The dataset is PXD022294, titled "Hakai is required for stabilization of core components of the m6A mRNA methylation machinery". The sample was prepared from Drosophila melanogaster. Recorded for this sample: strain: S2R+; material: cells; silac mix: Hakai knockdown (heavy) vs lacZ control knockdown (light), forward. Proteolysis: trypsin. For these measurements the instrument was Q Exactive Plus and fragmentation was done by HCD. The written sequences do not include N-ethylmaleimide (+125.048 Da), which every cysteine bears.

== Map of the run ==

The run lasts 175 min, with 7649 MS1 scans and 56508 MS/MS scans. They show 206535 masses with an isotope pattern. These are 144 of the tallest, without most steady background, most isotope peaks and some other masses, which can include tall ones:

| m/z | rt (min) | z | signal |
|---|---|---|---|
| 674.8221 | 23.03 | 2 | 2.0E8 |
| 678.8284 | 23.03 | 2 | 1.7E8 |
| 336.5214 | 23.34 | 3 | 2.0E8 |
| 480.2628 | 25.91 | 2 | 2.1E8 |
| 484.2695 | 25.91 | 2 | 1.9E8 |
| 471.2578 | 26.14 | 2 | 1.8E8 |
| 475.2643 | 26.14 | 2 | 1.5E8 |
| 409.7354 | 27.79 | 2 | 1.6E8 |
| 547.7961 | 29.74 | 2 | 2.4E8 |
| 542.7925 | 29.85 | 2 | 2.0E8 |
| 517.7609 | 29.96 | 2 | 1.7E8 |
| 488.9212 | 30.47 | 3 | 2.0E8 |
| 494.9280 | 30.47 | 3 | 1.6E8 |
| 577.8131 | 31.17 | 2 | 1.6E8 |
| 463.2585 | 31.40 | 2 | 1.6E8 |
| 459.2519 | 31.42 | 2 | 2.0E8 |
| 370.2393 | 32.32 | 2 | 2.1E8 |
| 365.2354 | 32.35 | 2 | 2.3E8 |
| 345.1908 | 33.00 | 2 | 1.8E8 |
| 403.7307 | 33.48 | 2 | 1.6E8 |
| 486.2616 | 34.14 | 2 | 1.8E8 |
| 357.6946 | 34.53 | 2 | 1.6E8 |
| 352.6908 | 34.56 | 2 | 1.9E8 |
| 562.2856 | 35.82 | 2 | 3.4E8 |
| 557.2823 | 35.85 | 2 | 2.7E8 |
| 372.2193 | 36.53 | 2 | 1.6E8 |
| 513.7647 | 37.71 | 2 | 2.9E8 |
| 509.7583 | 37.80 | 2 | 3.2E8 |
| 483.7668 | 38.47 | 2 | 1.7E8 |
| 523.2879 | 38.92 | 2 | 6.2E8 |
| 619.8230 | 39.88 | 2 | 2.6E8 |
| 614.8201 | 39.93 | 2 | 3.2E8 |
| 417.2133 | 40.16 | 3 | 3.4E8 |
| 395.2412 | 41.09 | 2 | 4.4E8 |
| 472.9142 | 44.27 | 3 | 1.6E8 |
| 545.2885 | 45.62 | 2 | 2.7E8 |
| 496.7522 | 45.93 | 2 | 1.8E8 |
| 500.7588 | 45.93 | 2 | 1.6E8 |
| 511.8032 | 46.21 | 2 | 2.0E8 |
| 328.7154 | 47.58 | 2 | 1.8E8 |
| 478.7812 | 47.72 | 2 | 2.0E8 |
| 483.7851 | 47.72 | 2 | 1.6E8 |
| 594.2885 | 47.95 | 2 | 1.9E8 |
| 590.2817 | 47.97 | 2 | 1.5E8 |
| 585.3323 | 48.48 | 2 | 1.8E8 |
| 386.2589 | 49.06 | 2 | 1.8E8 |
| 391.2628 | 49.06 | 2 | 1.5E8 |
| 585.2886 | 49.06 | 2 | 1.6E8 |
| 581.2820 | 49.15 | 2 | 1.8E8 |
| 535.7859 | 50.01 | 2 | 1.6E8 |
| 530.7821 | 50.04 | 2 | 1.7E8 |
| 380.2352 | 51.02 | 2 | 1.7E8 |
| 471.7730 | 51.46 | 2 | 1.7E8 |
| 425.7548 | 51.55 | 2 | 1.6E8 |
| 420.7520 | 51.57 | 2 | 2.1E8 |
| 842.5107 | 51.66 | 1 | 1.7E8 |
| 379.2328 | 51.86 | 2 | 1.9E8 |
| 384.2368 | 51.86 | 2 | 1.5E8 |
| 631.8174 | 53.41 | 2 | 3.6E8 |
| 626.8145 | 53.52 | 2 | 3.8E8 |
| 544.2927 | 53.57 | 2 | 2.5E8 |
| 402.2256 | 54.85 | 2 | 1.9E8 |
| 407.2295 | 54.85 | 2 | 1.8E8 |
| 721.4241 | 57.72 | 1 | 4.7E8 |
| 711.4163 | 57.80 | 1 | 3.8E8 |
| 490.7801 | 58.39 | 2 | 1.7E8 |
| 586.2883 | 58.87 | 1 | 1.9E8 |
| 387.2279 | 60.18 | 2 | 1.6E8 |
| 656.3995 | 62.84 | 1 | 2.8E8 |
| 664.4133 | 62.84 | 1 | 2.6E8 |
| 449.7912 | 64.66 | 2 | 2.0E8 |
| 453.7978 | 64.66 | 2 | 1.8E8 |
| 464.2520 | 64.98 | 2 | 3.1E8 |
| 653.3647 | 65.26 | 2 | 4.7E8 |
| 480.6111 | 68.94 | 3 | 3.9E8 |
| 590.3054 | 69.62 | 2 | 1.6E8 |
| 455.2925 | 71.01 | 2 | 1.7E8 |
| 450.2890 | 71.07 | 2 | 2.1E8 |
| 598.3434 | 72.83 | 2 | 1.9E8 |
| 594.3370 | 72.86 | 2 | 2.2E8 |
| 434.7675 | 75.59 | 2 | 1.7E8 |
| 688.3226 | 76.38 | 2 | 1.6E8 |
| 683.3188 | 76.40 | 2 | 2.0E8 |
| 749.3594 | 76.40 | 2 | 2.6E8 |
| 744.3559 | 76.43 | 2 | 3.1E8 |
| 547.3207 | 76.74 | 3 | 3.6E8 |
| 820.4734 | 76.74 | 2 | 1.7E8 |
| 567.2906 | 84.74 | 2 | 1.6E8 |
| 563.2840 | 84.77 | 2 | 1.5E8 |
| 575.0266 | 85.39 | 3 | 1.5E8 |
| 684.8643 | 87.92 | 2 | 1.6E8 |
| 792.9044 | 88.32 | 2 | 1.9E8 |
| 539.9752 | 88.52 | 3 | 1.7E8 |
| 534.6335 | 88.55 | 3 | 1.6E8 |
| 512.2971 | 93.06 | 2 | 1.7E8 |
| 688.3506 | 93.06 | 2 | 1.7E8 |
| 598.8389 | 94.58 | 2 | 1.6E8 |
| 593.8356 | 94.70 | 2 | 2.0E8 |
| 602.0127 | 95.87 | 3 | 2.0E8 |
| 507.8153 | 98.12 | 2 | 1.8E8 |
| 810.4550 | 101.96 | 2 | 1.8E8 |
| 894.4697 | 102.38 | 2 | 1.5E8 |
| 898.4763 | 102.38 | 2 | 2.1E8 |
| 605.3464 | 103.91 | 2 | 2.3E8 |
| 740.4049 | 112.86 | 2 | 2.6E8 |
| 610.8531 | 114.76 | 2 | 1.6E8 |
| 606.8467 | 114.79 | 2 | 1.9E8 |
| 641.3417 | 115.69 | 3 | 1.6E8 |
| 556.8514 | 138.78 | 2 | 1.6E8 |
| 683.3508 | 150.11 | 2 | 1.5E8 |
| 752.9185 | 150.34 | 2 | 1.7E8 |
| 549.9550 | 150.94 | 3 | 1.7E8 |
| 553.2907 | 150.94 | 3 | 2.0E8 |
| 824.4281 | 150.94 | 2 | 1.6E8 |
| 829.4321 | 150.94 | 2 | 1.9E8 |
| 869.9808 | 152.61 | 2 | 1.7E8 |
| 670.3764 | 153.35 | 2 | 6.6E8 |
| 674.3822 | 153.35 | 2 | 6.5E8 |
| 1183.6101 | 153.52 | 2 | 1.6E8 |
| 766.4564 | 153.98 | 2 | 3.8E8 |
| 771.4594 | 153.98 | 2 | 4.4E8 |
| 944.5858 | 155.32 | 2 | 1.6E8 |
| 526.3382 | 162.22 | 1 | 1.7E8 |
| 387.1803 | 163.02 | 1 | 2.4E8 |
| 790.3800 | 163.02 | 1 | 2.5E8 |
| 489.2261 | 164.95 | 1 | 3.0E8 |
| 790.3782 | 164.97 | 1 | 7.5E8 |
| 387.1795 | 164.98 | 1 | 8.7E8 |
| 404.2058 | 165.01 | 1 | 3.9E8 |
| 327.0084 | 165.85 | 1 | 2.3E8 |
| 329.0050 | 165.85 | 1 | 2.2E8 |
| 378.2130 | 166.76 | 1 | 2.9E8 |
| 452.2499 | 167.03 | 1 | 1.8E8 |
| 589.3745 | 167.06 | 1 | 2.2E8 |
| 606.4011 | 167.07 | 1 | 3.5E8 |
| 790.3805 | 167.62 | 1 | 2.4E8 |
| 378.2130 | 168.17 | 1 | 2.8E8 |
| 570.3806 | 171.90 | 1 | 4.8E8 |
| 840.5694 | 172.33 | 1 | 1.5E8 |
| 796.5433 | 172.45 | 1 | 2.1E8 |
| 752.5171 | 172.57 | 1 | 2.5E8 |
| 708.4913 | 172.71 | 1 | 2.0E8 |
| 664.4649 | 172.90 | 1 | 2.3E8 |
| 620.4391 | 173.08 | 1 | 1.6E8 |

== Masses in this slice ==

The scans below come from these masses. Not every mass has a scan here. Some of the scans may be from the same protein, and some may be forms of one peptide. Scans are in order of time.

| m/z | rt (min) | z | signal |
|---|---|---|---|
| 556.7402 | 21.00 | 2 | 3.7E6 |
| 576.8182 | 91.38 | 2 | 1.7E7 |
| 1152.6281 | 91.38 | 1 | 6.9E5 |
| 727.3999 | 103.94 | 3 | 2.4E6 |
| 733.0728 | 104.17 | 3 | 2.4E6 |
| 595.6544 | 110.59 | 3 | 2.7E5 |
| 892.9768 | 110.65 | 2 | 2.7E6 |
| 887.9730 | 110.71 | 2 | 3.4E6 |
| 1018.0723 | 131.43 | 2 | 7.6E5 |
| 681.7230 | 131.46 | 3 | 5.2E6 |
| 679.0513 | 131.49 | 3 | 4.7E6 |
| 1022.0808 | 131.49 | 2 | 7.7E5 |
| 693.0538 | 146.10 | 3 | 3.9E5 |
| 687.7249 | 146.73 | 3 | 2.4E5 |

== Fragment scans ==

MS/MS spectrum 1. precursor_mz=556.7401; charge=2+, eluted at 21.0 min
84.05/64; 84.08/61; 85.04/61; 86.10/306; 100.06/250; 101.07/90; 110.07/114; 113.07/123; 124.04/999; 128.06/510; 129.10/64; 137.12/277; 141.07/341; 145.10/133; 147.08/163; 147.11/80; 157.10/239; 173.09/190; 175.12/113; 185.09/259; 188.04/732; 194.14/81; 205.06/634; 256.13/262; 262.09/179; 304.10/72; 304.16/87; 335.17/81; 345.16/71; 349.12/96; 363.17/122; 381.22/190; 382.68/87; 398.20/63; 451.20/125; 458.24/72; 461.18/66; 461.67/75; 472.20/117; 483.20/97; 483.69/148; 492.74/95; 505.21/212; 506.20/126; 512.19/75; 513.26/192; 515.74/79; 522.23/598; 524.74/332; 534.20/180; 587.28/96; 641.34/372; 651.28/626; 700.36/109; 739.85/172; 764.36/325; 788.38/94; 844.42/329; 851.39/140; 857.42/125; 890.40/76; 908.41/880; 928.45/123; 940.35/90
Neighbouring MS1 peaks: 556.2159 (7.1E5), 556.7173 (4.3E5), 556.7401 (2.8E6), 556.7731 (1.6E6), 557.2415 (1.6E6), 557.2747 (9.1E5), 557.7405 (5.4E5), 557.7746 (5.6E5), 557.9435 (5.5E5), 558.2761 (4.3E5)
Interpreted peaks: 175.12 = y1 +R, 304.16 = y2 +E, 451.20 = y3 +M[Oxidation], 522.23 = y4 +A, 651.28 = y5 +E, 764.36 = y6 +L, 382.68 = y6^2, 851.39 = y7 +S, 908.41 = y8 +G, 205.06 = b2 +GM[Oxidation], 262.09 = b3 +G, 349.12 = b4 +S, 458.24 = y4-CH4SO, 505.21 = y4-NH3, 587.28 = y5-CH4SO, 700.36 = y6-CH4SO, 844.42 = y8-CH4SO, 890.40 = y8-H2O, 141.07 = b2-CH4SO, 398.20 = b5-CH4SO, 524.74 = prec-CH4SO^2, 84.05 = E-H2O immonium, 86.10 = L/I immonium
First choice: GM[Oxidation]GSLEAM[Oxidation]ER
Conf.: very high, 99%
Could also be: none
Protein: Inosine-5'-monophosphate dehydrogenase (ras, Q07152)
Probable co-eluting peptide: SPATDPYPHK/2 at m/z 556.77, with 147.11 = y1, 185.09 = b2, 256.13 = b3, 381.22 = y3, 472.20 = b5, 641.34 = y5, 857.42 = y7, 928.45 = y8

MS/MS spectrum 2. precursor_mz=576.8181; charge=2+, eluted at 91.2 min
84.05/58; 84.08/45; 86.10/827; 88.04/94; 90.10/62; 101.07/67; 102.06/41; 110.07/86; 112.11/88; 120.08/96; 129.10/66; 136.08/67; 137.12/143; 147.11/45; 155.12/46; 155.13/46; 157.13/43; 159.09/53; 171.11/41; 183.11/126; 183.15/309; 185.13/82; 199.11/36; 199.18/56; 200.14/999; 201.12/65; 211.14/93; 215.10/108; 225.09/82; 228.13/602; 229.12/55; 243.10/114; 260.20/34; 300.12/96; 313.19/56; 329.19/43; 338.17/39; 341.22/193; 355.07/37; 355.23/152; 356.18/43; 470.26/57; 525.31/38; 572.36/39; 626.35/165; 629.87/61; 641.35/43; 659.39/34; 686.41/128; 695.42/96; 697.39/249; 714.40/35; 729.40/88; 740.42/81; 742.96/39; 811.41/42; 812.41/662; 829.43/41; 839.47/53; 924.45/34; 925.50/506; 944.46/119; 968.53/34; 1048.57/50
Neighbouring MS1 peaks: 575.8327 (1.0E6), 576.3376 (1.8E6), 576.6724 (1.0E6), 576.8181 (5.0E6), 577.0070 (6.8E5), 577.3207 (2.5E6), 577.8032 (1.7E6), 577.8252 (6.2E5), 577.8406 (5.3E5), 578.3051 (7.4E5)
Interpreted peaks: 185.13 = y1 +R[Label:13C(6)15N(4)], 355.23 = y3 +GL, 470.26 = y4 +D, 626.35 = y6 +GV, 697.39 = y7 +A, 812.41 = y8 +D, 925.50 = y9 +I, 228.13 = b2 +NL, 341.22 = b3 +I, 200.14 = a2, 171.11 = int(GL), 201.12 = int(ID-CO), 215.10 = int(VD), 229.12 = int(ID), 86.10 = L/I immonium, 88.04 = D immonium
First choice: NLIDAGVDGLR[Label:13C(6)15N(4)]
Conf.: very high, 99%
Could also be: none
Protein: Inosine-5'-monophosphate dehydrogenase (ras, Q07152)

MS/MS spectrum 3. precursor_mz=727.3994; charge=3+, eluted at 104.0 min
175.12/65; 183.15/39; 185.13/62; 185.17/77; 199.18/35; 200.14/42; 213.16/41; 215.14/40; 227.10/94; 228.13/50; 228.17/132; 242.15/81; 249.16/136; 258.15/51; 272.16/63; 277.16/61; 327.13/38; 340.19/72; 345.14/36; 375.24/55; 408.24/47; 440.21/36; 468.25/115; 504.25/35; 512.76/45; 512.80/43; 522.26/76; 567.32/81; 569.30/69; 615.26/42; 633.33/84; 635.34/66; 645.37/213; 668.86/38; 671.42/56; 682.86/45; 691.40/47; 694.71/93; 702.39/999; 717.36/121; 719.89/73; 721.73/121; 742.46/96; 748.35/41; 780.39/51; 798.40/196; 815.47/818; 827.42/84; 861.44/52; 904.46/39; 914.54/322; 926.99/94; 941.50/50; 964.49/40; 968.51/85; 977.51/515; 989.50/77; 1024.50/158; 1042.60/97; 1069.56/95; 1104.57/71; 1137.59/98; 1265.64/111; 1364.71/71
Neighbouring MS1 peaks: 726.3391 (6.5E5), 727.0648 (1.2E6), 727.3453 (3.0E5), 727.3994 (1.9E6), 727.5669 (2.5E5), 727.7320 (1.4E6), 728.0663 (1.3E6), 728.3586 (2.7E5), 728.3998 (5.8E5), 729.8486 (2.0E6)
Interpreted peaks: 175.12 = y1 +R, 375.24 = y3 +VT, 645.37 = y6 +GNV, 702.39 = y7 +G, 815.47 = y8 +I, 408.24 = y8^2, 914.54 = y9 +V, 1042.60 = y10 +Q, 691.40 = y13^2 +PEL, 277.16 = b2 +YI, 635.34 = b5 +KET, 798.40 = b6 +Y, 1024.50 = b8 +PE, 512.76 = b8^2, 1137.59 = b9 +L, 569.30 = b9^2, 1265.64 = b10 +Q, 633.33 = b10^2, 1364.71 = b11 +V, 682.86 = b11^2, 512.80 = y10-H2O^2, 780.39 = b6-H2O, 249.16 = a2, 185.17 = int(VI-CO), 200.14 = int(QV-CO), 213.16 = int(VI), 227.10 = int(PE), 228.13 = int(QV), 242.15 = int(LQ), 258.15 = int(KE), 340.19 = int(PEL), 468.25 = int(PELQ), 522.26 = int(KETY), 567.32 = int(PELQV)
First choice: YIKETYPELQVIGGNVVTR as its M+1 isotope
Conf.: very high, 99%
Could also be: none
Protein: Inosine-5'-monophosphate dehydrogenase (ras, Q07152)

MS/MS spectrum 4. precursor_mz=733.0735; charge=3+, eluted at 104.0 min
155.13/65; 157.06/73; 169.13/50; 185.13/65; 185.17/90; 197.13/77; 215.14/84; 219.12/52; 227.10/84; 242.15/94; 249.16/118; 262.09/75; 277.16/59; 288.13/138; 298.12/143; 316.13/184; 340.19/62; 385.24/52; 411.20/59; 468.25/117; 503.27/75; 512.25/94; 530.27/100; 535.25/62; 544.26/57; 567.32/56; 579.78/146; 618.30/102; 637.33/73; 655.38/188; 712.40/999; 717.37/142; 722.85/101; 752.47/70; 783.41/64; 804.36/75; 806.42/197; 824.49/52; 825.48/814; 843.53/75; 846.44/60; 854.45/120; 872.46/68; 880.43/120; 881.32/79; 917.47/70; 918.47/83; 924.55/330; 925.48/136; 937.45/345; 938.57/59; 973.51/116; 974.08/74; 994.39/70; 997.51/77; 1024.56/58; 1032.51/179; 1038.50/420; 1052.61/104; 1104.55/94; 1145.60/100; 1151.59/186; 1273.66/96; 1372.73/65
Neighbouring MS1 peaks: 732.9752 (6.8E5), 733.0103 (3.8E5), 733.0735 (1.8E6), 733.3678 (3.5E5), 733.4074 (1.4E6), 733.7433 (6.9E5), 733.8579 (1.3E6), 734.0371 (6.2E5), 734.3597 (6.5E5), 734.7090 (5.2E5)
Interpreted peaks: 185.13 = y1 +R[Label:13C(6)15N(4)], 385.24 = y3 +VT, 655.38 = y6 +GNV, 712.40 = y7 +G, 825.48 = y8 +I, 924.55 = y9 +V, 1052.61 = y10 +Q, 277.16 = b2 +YI, 806.42 = b6, 1032.51 = b8 +PE, 1145.60 = b9 +L, 1273.66 = b10 +Q, 637.33 = b10^2, 1372.73 = b11 +V, 249.16 = a2, 227.10 = int(PE), 242.15 = int(LQ), 340.19 = int(PEL), 468.25 = int(PELQ), 530.27 = int(K[Label:13C(6)15N(2)]ETY)
First choice: YIK[Label:13C(6)15N(2)]ETYPELQVIGGNVVTR[Label:13C(6)15N(4)]
Conf.: very high, 99%
Could also be: none
Protein: Inosine-5'-monophosphate dehydrogenase (ras, Q07152)

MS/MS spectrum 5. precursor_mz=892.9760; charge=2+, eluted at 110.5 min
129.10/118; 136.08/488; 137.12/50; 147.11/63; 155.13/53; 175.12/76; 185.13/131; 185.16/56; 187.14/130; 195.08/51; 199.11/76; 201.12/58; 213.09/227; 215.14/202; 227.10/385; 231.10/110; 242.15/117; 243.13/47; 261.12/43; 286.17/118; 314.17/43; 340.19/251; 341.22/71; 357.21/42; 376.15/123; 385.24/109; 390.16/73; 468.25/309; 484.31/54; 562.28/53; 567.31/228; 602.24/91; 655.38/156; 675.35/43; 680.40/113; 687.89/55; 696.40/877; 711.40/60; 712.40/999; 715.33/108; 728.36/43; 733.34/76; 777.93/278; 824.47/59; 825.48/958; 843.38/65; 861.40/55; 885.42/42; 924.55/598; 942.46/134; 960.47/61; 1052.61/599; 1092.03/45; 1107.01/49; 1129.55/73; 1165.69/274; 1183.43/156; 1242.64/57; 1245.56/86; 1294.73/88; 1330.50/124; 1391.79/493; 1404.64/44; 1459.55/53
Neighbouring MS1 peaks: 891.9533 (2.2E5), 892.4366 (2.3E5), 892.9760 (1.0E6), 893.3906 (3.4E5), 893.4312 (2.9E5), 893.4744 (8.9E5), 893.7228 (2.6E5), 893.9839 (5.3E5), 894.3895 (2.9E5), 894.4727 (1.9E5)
Against scan 4, the neutral mass is about 412.26 Da lighter. Recurring here: scan 4's y1, y3, y6, y7, y8, y9 and y10. Moved by the same mass: scan 4's b9 to 733.34 (b6 here), b10 to 861.40 (b7 here), b11 to 960.47 (b8 here).
Interpreted peaks: 185.13 = y1 +R[Label:13C(6)15N(4)], 286.17 = y2 +T, 385.24 = y3 +V, 484.31 = y4 +V, 655.38 = y6 +GN, 712.40 = y7 +G, 825.48 = y8 +I, 924.55 = y9 +V, 1052.61 = y10 +Q, 1165.69 = y11 +L, 1294.73 = y12 +E, 1391.79 = y13 +P, 696.40 = y13^2, 777.93 = y14^2 +Y, 231.10 = b2 +ET, 733.34 = b6, 861.40 = b7 +Q, 960.47 = b8 +V, 687.89 = y13-NH3^2, 213.09 = b2-H2O, 376.15 = b3-H2O, 602.24 = b5-H2O, 715.33 = b6-H2O, 942.46 = b8-H2O, 199.11 = int(PE-CO), 201.12 = int(VT), 215.14 = int(EL-CO), 227.10 = int(PE), 242.15 = int(LQ), 243.13 = int(EL), 261.12 = int(YP), 340.19 = int(PEL), 341.22 = int(LQV), 390.16 = int(YPE), 468.25 = int(PELQ), 567.31 = int(PELQV), 680.40 = int(PELQVI), 136.08 = Y immonium
First choice: ETYPELQVIGGNVVTR[Label:13C(6)15N(4)]
Conf.: very high, 99%
Could also be: none
Protein: Inosine-5'-monophosphate dehydrogenase (ras, Q07152)

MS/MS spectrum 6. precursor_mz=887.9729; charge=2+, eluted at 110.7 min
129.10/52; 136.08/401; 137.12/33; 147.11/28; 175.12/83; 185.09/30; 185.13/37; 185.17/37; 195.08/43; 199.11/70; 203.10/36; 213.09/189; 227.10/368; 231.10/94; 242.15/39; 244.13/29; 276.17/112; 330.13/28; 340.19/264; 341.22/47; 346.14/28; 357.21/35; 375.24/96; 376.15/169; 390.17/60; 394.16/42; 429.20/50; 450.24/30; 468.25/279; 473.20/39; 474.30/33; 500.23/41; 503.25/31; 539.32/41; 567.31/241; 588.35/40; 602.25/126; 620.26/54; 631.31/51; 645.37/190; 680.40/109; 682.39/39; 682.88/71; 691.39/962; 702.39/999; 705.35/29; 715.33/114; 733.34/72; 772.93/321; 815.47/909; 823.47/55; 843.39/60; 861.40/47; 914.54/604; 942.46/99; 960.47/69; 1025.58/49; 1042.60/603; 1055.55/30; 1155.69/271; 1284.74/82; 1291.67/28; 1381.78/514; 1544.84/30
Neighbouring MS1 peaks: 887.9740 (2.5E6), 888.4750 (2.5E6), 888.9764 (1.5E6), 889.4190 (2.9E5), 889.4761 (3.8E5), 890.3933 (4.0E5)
Compared with scan 5, this peptide measures about 10.01 Da lighter. Recurring here: that scan's b2, b6, b7 and b8. Moved by the same mass: that scan's y1 to 175.12, y2 to 276.17, y3 to 375.24, y4 to 474.30, y6 to 645.37.
Interpreted peaks: 175.12 = y1 +R, 276.17 = y2 +T, 375.24 = y3 +V, 474.30 = y4 +V, 588.35 = y5 +N, 645.37 = y6 +G, 702.39 = y7 +G, 815.47 = y8 +I, 914.54 = y9 +V, 1042.60 = y10 +Q, 1155.69 = y11 +L, 1381.78 = y13 +PE, 691.39 = y13^2, 1544.84 = y14 +Y, 772.93 = y14^2, 231.10 = b2 +ET, 394.16 = b3 +Y, 620.26 = b5 +PE, 733.34 = b6 +L, 861.40 = b7 +Q, 960.47 = b8 +V, 1025.58 = y10-NH3, 682.39 = y13-H2O^2, 682.88 = y13-NH3^2, 213.09 = b2-H2O, 376.15 = b3-H2O, 473.20 = b4-H2O, 602.25 = b5-H2O, 715.33 = b6-H2O, 843.39 = b7-H2O, 942.46 = b8-H2O, 1055.55 = b9-H2O, 203.10 = a2, 705.35 = a6, 199.11 = int(PE-CO), 227.10 = int(PE), 242.15 = int(LQ), 340.19 = int(PEL), 341.22 = int(LQV), 390.17 = int(YPE), 468.25 = int(PELQ), 503.25 = int(YPEL), 567.31 = int(PELQV), 680.40 = int(PELQVI), 136.08 = Y immonium
First choice: ETYPELQVIGGNVVTR
Conf.: very high, 99%
Could also be: none
Protein: Inosine-5'-monophosphate dehydrogenase (ras, Q07152)

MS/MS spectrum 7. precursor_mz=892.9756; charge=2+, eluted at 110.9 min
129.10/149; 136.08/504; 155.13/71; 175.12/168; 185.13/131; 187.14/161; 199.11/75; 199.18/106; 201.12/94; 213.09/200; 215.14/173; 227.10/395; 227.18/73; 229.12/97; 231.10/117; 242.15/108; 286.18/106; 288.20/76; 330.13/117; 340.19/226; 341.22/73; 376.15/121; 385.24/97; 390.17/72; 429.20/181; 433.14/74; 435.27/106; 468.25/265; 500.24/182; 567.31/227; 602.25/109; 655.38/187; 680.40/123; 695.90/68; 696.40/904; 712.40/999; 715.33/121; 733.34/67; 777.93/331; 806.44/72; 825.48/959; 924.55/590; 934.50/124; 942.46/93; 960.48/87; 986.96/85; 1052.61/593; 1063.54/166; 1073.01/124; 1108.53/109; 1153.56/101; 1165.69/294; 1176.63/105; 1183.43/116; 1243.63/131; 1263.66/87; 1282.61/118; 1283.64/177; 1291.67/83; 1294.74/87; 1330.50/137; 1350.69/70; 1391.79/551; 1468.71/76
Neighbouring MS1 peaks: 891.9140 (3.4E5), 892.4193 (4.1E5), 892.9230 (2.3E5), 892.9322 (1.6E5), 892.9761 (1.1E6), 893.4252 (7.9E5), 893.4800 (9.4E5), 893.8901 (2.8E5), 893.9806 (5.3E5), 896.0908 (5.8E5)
The same precursor as scan 5 and at about the same time. The peaks in common include that scan's y8, y9, y10, y11, y12, y13, y13^2 and y14^2.
Interpreted peaks: 185.13 = y1 +R[Label:13C(6)15N(4)], 286.18 = y2 +T, 385.24 = y3 +V, 655.38 = y6 +GNV, 712.40 = y7 +G, 825.48 = y8 +I, 924.55 = y9 +V, 1052.61 = y10 +Q, 1165.69 = y11 +L, 1294.74 = y12 +E, 1391.79 = y13 +P, 696.40 = y13^2, 777.93 = y14^2 +Y, 231.10 = b2 +ET, 733.34 = b6, 213.09 = b2-H2O, 376.15 = b3-H2O, 602.25 = b5-H2O, 715.33 = b6-H2O, 942.46 = b8-H2O, 199.11 = int(PE-CO), 201.12 = int(VT), 227.10 = int(PE), 242.15 = int(LQ), 340.19 = int(PEL), 341.22 = int(LQV), 390.17 = int(YPE), 468.25 = int(PELQ), 567.31 = int(PELQV), 680.40 = int(PELQVI), 136.08 = Y immonium
First choice: ETYPELQVIGGNVVTR[Label:13C(6)15N(4)]
Conf.: very high, 99%
Could also be: none
Protein: Inosine-5'-monophosphate dehydrogenase (ras, Q07152)

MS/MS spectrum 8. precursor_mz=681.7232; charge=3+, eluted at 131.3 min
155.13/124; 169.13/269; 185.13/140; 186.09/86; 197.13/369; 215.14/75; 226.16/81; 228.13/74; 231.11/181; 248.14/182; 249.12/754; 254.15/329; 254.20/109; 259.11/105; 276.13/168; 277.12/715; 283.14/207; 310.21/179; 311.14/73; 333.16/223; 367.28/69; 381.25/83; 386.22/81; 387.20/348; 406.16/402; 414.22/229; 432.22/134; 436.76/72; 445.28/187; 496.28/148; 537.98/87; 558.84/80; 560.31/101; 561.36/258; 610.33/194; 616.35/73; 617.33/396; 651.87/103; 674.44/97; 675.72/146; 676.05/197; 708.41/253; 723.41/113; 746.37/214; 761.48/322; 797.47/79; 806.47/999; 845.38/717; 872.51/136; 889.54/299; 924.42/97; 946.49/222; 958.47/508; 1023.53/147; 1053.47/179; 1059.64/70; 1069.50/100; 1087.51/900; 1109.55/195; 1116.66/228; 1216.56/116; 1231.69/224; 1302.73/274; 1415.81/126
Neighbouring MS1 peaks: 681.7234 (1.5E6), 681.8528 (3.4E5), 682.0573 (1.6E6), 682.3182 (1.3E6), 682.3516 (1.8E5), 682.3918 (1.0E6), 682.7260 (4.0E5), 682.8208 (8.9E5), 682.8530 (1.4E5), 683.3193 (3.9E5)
Interpreted peaks: 155.13 = y1 +K[Label:13C(6)15N(2)], 254.20 = y2 +V, 367.28 = y3 +I, 561.36 = y5 +GH, 674.44 = y6 +I, 761.48 = y7 +S, 889.54 = y8 +Q, 1059.64 = y10 +GI, 1116.66 = y11 +G, 558.84 = y11^2, 1231.69 = y12 +D, 616.35 = y12^2, 1302.73 = y13 +A, 651.87 = y13^2, 1415.81 = y14 +I, 708.41 = y14^2, 806.47 = y16^2 +PV, 276.13 = b2 +QF, 333.16 = b3 +G, 432.22 = b4 +V, 872.51 = y8-NH3, 436.76 = y8-NH3^2, 797.47 = y16-H2O^2, 259.11 = b2-NH3, 414.22 = b4-H2O, 610.33 = b6-H2O, 723.41 = b7-H2O, 1023.53 = b11-H2O, 248.14 = a2, 675.72 = prec-H2O^3, 676.05 = prec-NH3^3, 169.13 = int(VP-CO), 185.13 = int(IA), 197.13 = int(VP), 228.13 = int(GGI), 254.15 = int(GVP), 310.21 = int(PVI), 381.25 = int(PVIA), 496.28 = int(PVIAD)
First choice: QFGVPVIADGGIQSIGHIVK[Label:13C(6)15N(2)]
Conf.: very high, 99%
Could also be: none
Protein: Inosine-5'-monophosphate dehydrogenase (ras, Q07152)

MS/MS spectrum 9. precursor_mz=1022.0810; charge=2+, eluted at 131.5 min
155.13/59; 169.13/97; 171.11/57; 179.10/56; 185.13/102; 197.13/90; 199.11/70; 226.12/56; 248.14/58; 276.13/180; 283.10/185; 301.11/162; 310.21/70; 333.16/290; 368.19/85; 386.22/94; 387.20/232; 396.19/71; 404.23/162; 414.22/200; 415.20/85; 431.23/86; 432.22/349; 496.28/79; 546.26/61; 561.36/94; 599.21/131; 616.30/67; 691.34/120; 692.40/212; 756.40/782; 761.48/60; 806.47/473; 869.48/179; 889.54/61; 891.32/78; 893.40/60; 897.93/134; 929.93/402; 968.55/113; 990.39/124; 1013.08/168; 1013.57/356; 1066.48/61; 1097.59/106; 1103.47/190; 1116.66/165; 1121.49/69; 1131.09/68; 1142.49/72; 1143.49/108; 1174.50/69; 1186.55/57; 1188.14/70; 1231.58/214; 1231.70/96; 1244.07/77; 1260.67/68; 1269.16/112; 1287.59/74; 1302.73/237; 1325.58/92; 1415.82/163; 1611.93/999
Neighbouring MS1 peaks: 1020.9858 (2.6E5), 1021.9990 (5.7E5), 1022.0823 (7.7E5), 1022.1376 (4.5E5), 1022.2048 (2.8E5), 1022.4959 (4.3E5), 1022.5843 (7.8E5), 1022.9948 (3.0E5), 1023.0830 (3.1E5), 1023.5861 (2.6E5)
Same neutral mass as scan 8, at another charge and at about the same time. Shared peaks include that scan's y5, y7, y8, y11, y12, y13, y14 and y16^2.
Interpreted peaks: 155.13 = y1 +K[Label:13C(6)15N(2)], 561.36 = y5, 761.48 = y7 +SI, 889.54 = y8 +Q, 1116.66 = y11 +GGI, 1231.70 = y12 +D, 1302.73 = y13 +A, 1415.82 = y14 +I, 1611.93 = y16 +PV, 806.47 = y16^2, 276.13 = b2 +QF, 333.16 = b3 +G, 432.22 = b4 +V, 414.22 = b4-H2O, 415.20 = b4-NH3, 248.14 = a2, 404.23 = a4, 1013.08 = prec-H2O^2, 1013.57 = prec-NH3^2, 169.13 = int(VP-CO), 171.11 = int(GI), 185.13 = int(IA), 197.13 = int(VP), 301.11 = int(ADGG), 310.21 = int(PVI), 496.28 = int(PVIAD)
First choice: QFGVPVIADGGIQSIGHIVK[Label:13C(6)15N(2)]
Conf.: very high, 99%
Could also be: none
Protein: Inosine-5'-monophosphate dehydrogenase (ras, Q07152)

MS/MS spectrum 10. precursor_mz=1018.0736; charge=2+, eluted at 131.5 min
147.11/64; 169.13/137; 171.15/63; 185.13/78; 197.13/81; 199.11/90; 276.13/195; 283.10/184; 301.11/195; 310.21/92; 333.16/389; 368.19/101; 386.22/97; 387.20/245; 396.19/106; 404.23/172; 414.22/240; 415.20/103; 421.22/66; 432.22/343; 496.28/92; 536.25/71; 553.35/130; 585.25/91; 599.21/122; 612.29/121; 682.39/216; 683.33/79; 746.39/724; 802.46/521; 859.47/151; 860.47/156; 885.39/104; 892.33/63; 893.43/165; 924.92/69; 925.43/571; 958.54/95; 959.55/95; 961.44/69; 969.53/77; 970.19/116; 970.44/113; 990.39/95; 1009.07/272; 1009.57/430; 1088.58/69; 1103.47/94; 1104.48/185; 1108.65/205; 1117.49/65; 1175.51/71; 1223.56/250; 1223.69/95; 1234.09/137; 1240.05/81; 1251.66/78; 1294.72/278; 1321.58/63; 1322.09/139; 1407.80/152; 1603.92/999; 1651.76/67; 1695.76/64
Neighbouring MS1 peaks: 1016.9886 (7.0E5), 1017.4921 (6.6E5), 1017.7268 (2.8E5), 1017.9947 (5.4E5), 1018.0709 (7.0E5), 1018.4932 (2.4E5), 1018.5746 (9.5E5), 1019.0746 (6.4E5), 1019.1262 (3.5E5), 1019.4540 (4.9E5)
Against scan 9, the neutral mass is about 8.01 Da lighter. The peaks in common include that scan's b2, b3 and b4. Moved by the same mass: scan 9's y1 to 147.11, y5 to 553.35, y11 to 1108.65, y12 to 1223.69, y13 to 1294.72.
Interpreted peaks: 147.11 = y1 +K, 553.35 = y5, 1108.65 = y11, 1223.69 = y12 +D, 1294.72 = y13 +A, 1407.80 = y14 +I, 1603.92 = y16 +PV, 802.46 = y16^2, 276.13 = b2 +QF, 333.16 = b3 +G, 432.22 = b4 +V, 414.22 = b4-H2O, 415.20 = b4-NH3, 404.23 = a4, 1009.07 = prec-H2O^2, 1009.57 = prec-NH3^2, 169.13 = int(VP-CO), 197.13 = int(VP), 301.11 = int(ADGG), 310.21 = int(PVI), 496.28 = int(PVIAD)
First choice: QFGVPVIADGGIQSIGHIVK
Conf.: high, 90%
Could also be: none
Protein: Inosine-5'-monophosphate dehydrogenase (ras, Q07152)
Probable co-eluting peptide: LAPTGCDYEVIPIDVM[Oxidation]R/2 at m/z 1016.99, with 185.13 = b2, 421.22 = y3, 536.25 = y4, 746.39 = y6, 859.47 = y7, 958.54 = y8

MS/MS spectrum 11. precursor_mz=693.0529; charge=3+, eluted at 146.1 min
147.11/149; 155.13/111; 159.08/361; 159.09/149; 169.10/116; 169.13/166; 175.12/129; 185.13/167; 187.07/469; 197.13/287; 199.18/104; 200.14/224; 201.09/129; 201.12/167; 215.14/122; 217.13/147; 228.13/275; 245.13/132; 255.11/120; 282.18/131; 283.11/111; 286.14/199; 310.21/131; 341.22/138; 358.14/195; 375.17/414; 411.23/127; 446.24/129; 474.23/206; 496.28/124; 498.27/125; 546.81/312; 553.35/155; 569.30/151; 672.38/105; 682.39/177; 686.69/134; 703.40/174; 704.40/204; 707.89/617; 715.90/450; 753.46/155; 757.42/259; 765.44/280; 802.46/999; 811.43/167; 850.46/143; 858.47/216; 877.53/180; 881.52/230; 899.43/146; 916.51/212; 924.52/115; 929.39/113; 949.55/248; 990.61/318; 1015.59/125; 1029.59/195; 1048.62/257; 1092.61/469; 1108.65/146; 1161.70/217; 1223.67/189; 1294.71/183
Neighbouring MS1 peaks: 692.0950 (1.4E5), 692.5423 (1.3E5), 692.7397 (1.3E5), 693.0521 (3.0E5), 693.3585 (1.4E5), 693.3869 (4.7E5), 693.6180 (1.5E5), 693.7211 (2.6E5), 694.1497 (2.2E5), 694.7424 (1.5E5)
Relative to scan 10, the neutral mass is about 42.00 Da heavier. Recurring here: scan 10's y1, y5, y11, y12, y13 and y16^2. Shifted by that mass: that scan's b3 to 375.17, b4 to 474.23.
Interpreted peaks: 147.11 = y1 +K, 553.35 = y5, 753.46 = y7 +SI, 881.52 = y8 +Q, 1108.65 = y11 +GGI, 1223.67 = y12 +D, 1294.71 = y13 +A, 704.40 = y14^2 +I, 802.46 = y16^2 +PV, 375.17 = b3 +[Acetyl]-QFG, 474.23 = b4 +V, 358.14 = b3-NH3, 765.44 = b7-H2O, 446.24 = a4, 228.13 = int(GGI), 310.21 = int(PVI), 496.28 = int(PVIAD)
First choice: [Acetyl]-QFGVPVIADGGIQSIGHIVK
Conf.: high, 85%
Could also be: none
Protein: Inosine-5'-monophosphate dehydrogenase (ras, Q07152)

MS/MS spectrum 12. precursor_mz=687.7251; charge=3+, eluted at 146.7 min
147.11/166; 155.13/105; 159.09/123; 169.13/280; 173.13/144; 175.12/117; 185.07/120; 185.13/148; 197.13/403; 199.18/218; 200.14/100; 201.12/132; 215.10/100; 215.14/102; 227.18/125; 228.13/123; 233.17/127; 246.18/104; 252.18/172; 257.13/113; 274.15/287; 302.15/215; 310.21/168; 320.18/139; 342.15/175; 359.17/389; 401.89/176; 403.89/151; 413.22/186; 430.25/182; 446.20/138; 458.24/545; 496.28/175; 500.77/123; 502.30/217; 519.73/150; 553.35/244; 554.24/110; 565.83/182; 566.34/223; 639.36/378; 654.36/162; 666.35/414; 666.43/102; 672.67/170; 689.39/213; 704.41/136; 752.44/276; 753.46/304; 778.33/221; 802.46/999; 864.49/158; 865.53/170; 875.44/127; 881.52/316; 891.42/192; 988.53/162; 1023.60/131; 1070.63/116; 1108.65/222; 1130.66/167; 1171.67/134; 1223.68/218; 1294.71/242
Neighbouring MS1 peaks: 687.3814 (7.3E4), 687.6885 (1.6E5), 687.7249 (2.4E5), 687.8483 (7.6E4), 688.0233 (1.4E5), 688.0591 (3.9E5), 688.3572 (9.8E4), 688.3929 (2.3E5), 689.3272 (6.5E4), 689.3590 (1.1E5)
Compared with scan 10, this peptide measures about 26.02 Da heavier. Recurring here: that scan's y1, y5, y11, y12, y13 and y16^2. Moved by the same mass: scan 10's b2 to 302.15, b3 to 359.17, b4 to 458.24.
Interpreted peaks: 147.11 = y1 +K, 246.18 = y2 +V, 553.35 = y5 +GHI, 666.43 = y6 +I, 753.46 = y7 +S, 881.52 = y8 +Q, 1108.65 = y11 +GGI, 1223.68 = y12 +D, 1294.71 = y13 +A, 704.41 = y14^2 +I, 802.46 = y16^2 +PV, 302.15 = b2 +[Delta:H(2)C(2)]-QF, 359.17 = b3 +G, 458.24 = b4 +V, 654.36 = b6 +PV, 864.49 = y8-NH3, 342.15 = b3-NH3, 274.15 = a2, 430.25 = a4, 228.13 = int(GGI), 310.21 = int(PVI), 496.28 = int(PVIAD)
First choice: [Delta:H(2)C(2)]-QFGVPVIADGGIQSIGHIVK
Conf.: high, 90%
Could also be: none
Protein: Inosine-5'-monophosphate dehydrogenase (ras, Q07152)

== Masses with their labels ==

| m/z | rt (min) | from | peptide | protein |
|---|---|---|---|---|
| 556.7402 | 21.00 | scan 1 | GM[Oxidation]GSLEAM[Oxidation]ER | ras |
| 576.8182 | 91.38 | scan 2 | NLIDAGVDGLR[Label:13C(6)15N(4)] | ras |
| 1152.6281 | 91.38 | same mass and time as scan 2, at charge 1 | NLIDAGVDGLR[Label:13C(6)15N(4)] | ras |
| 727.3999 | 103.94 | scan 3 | YIKETYPELQVIGGNVVTR as its M+1 isotope | ras |
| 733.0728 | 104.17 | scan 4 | YIK[Label:13C(6)15N(2)]ETYPELQVIGGNVVTR[Label:13C(6)15N(4)] | ras |
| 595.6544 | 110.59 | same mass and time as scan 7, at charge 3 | ETYPELQVIGGNVVTR[Label:13C(6)15N(4)] | ras |
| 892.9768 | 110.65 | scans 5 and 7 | ETYPELQVIGGNVVTR[Label:13C(6)15N(4)] | ras |
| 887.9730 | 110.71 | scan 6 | ETYPELQVIGGNVVTR | ras |
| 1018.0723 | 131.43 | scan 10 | QFGVPVIADGGIQSIGHIVK | ras |
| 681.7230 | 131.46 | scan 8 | QFGVPVIADGGIQSIGHIVK[Label:13C(6)15N(2)] | ras |
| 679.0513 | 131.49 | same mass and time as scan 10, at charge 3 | QFGVPVIADGGIQSIGHIVK | ras |
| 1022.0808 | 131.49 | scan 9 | QFGVPVIADGGIQSIGHIVK[Label:13C(6)15N(2)] | ras |
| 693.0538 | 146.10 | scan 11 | [Acetyl]-QFGVPVIADGGIQSIGHIVK | ras |
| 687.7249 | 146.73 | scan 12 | [Delta:H(2)C(2)]-QFGVPVIADGGIQSIGHIVK | ras |

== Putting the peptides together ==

- Scans 1, 2, 3, 4, 5, 6, 7, 8, 9, 10, 11 and 12: 5 peptides of Inosine-5'-monophosphate dehydrogenase (ras, Q07152). These scans cover residues 308-326, 331-341, 375-394 and 432-441 of its 537 residues.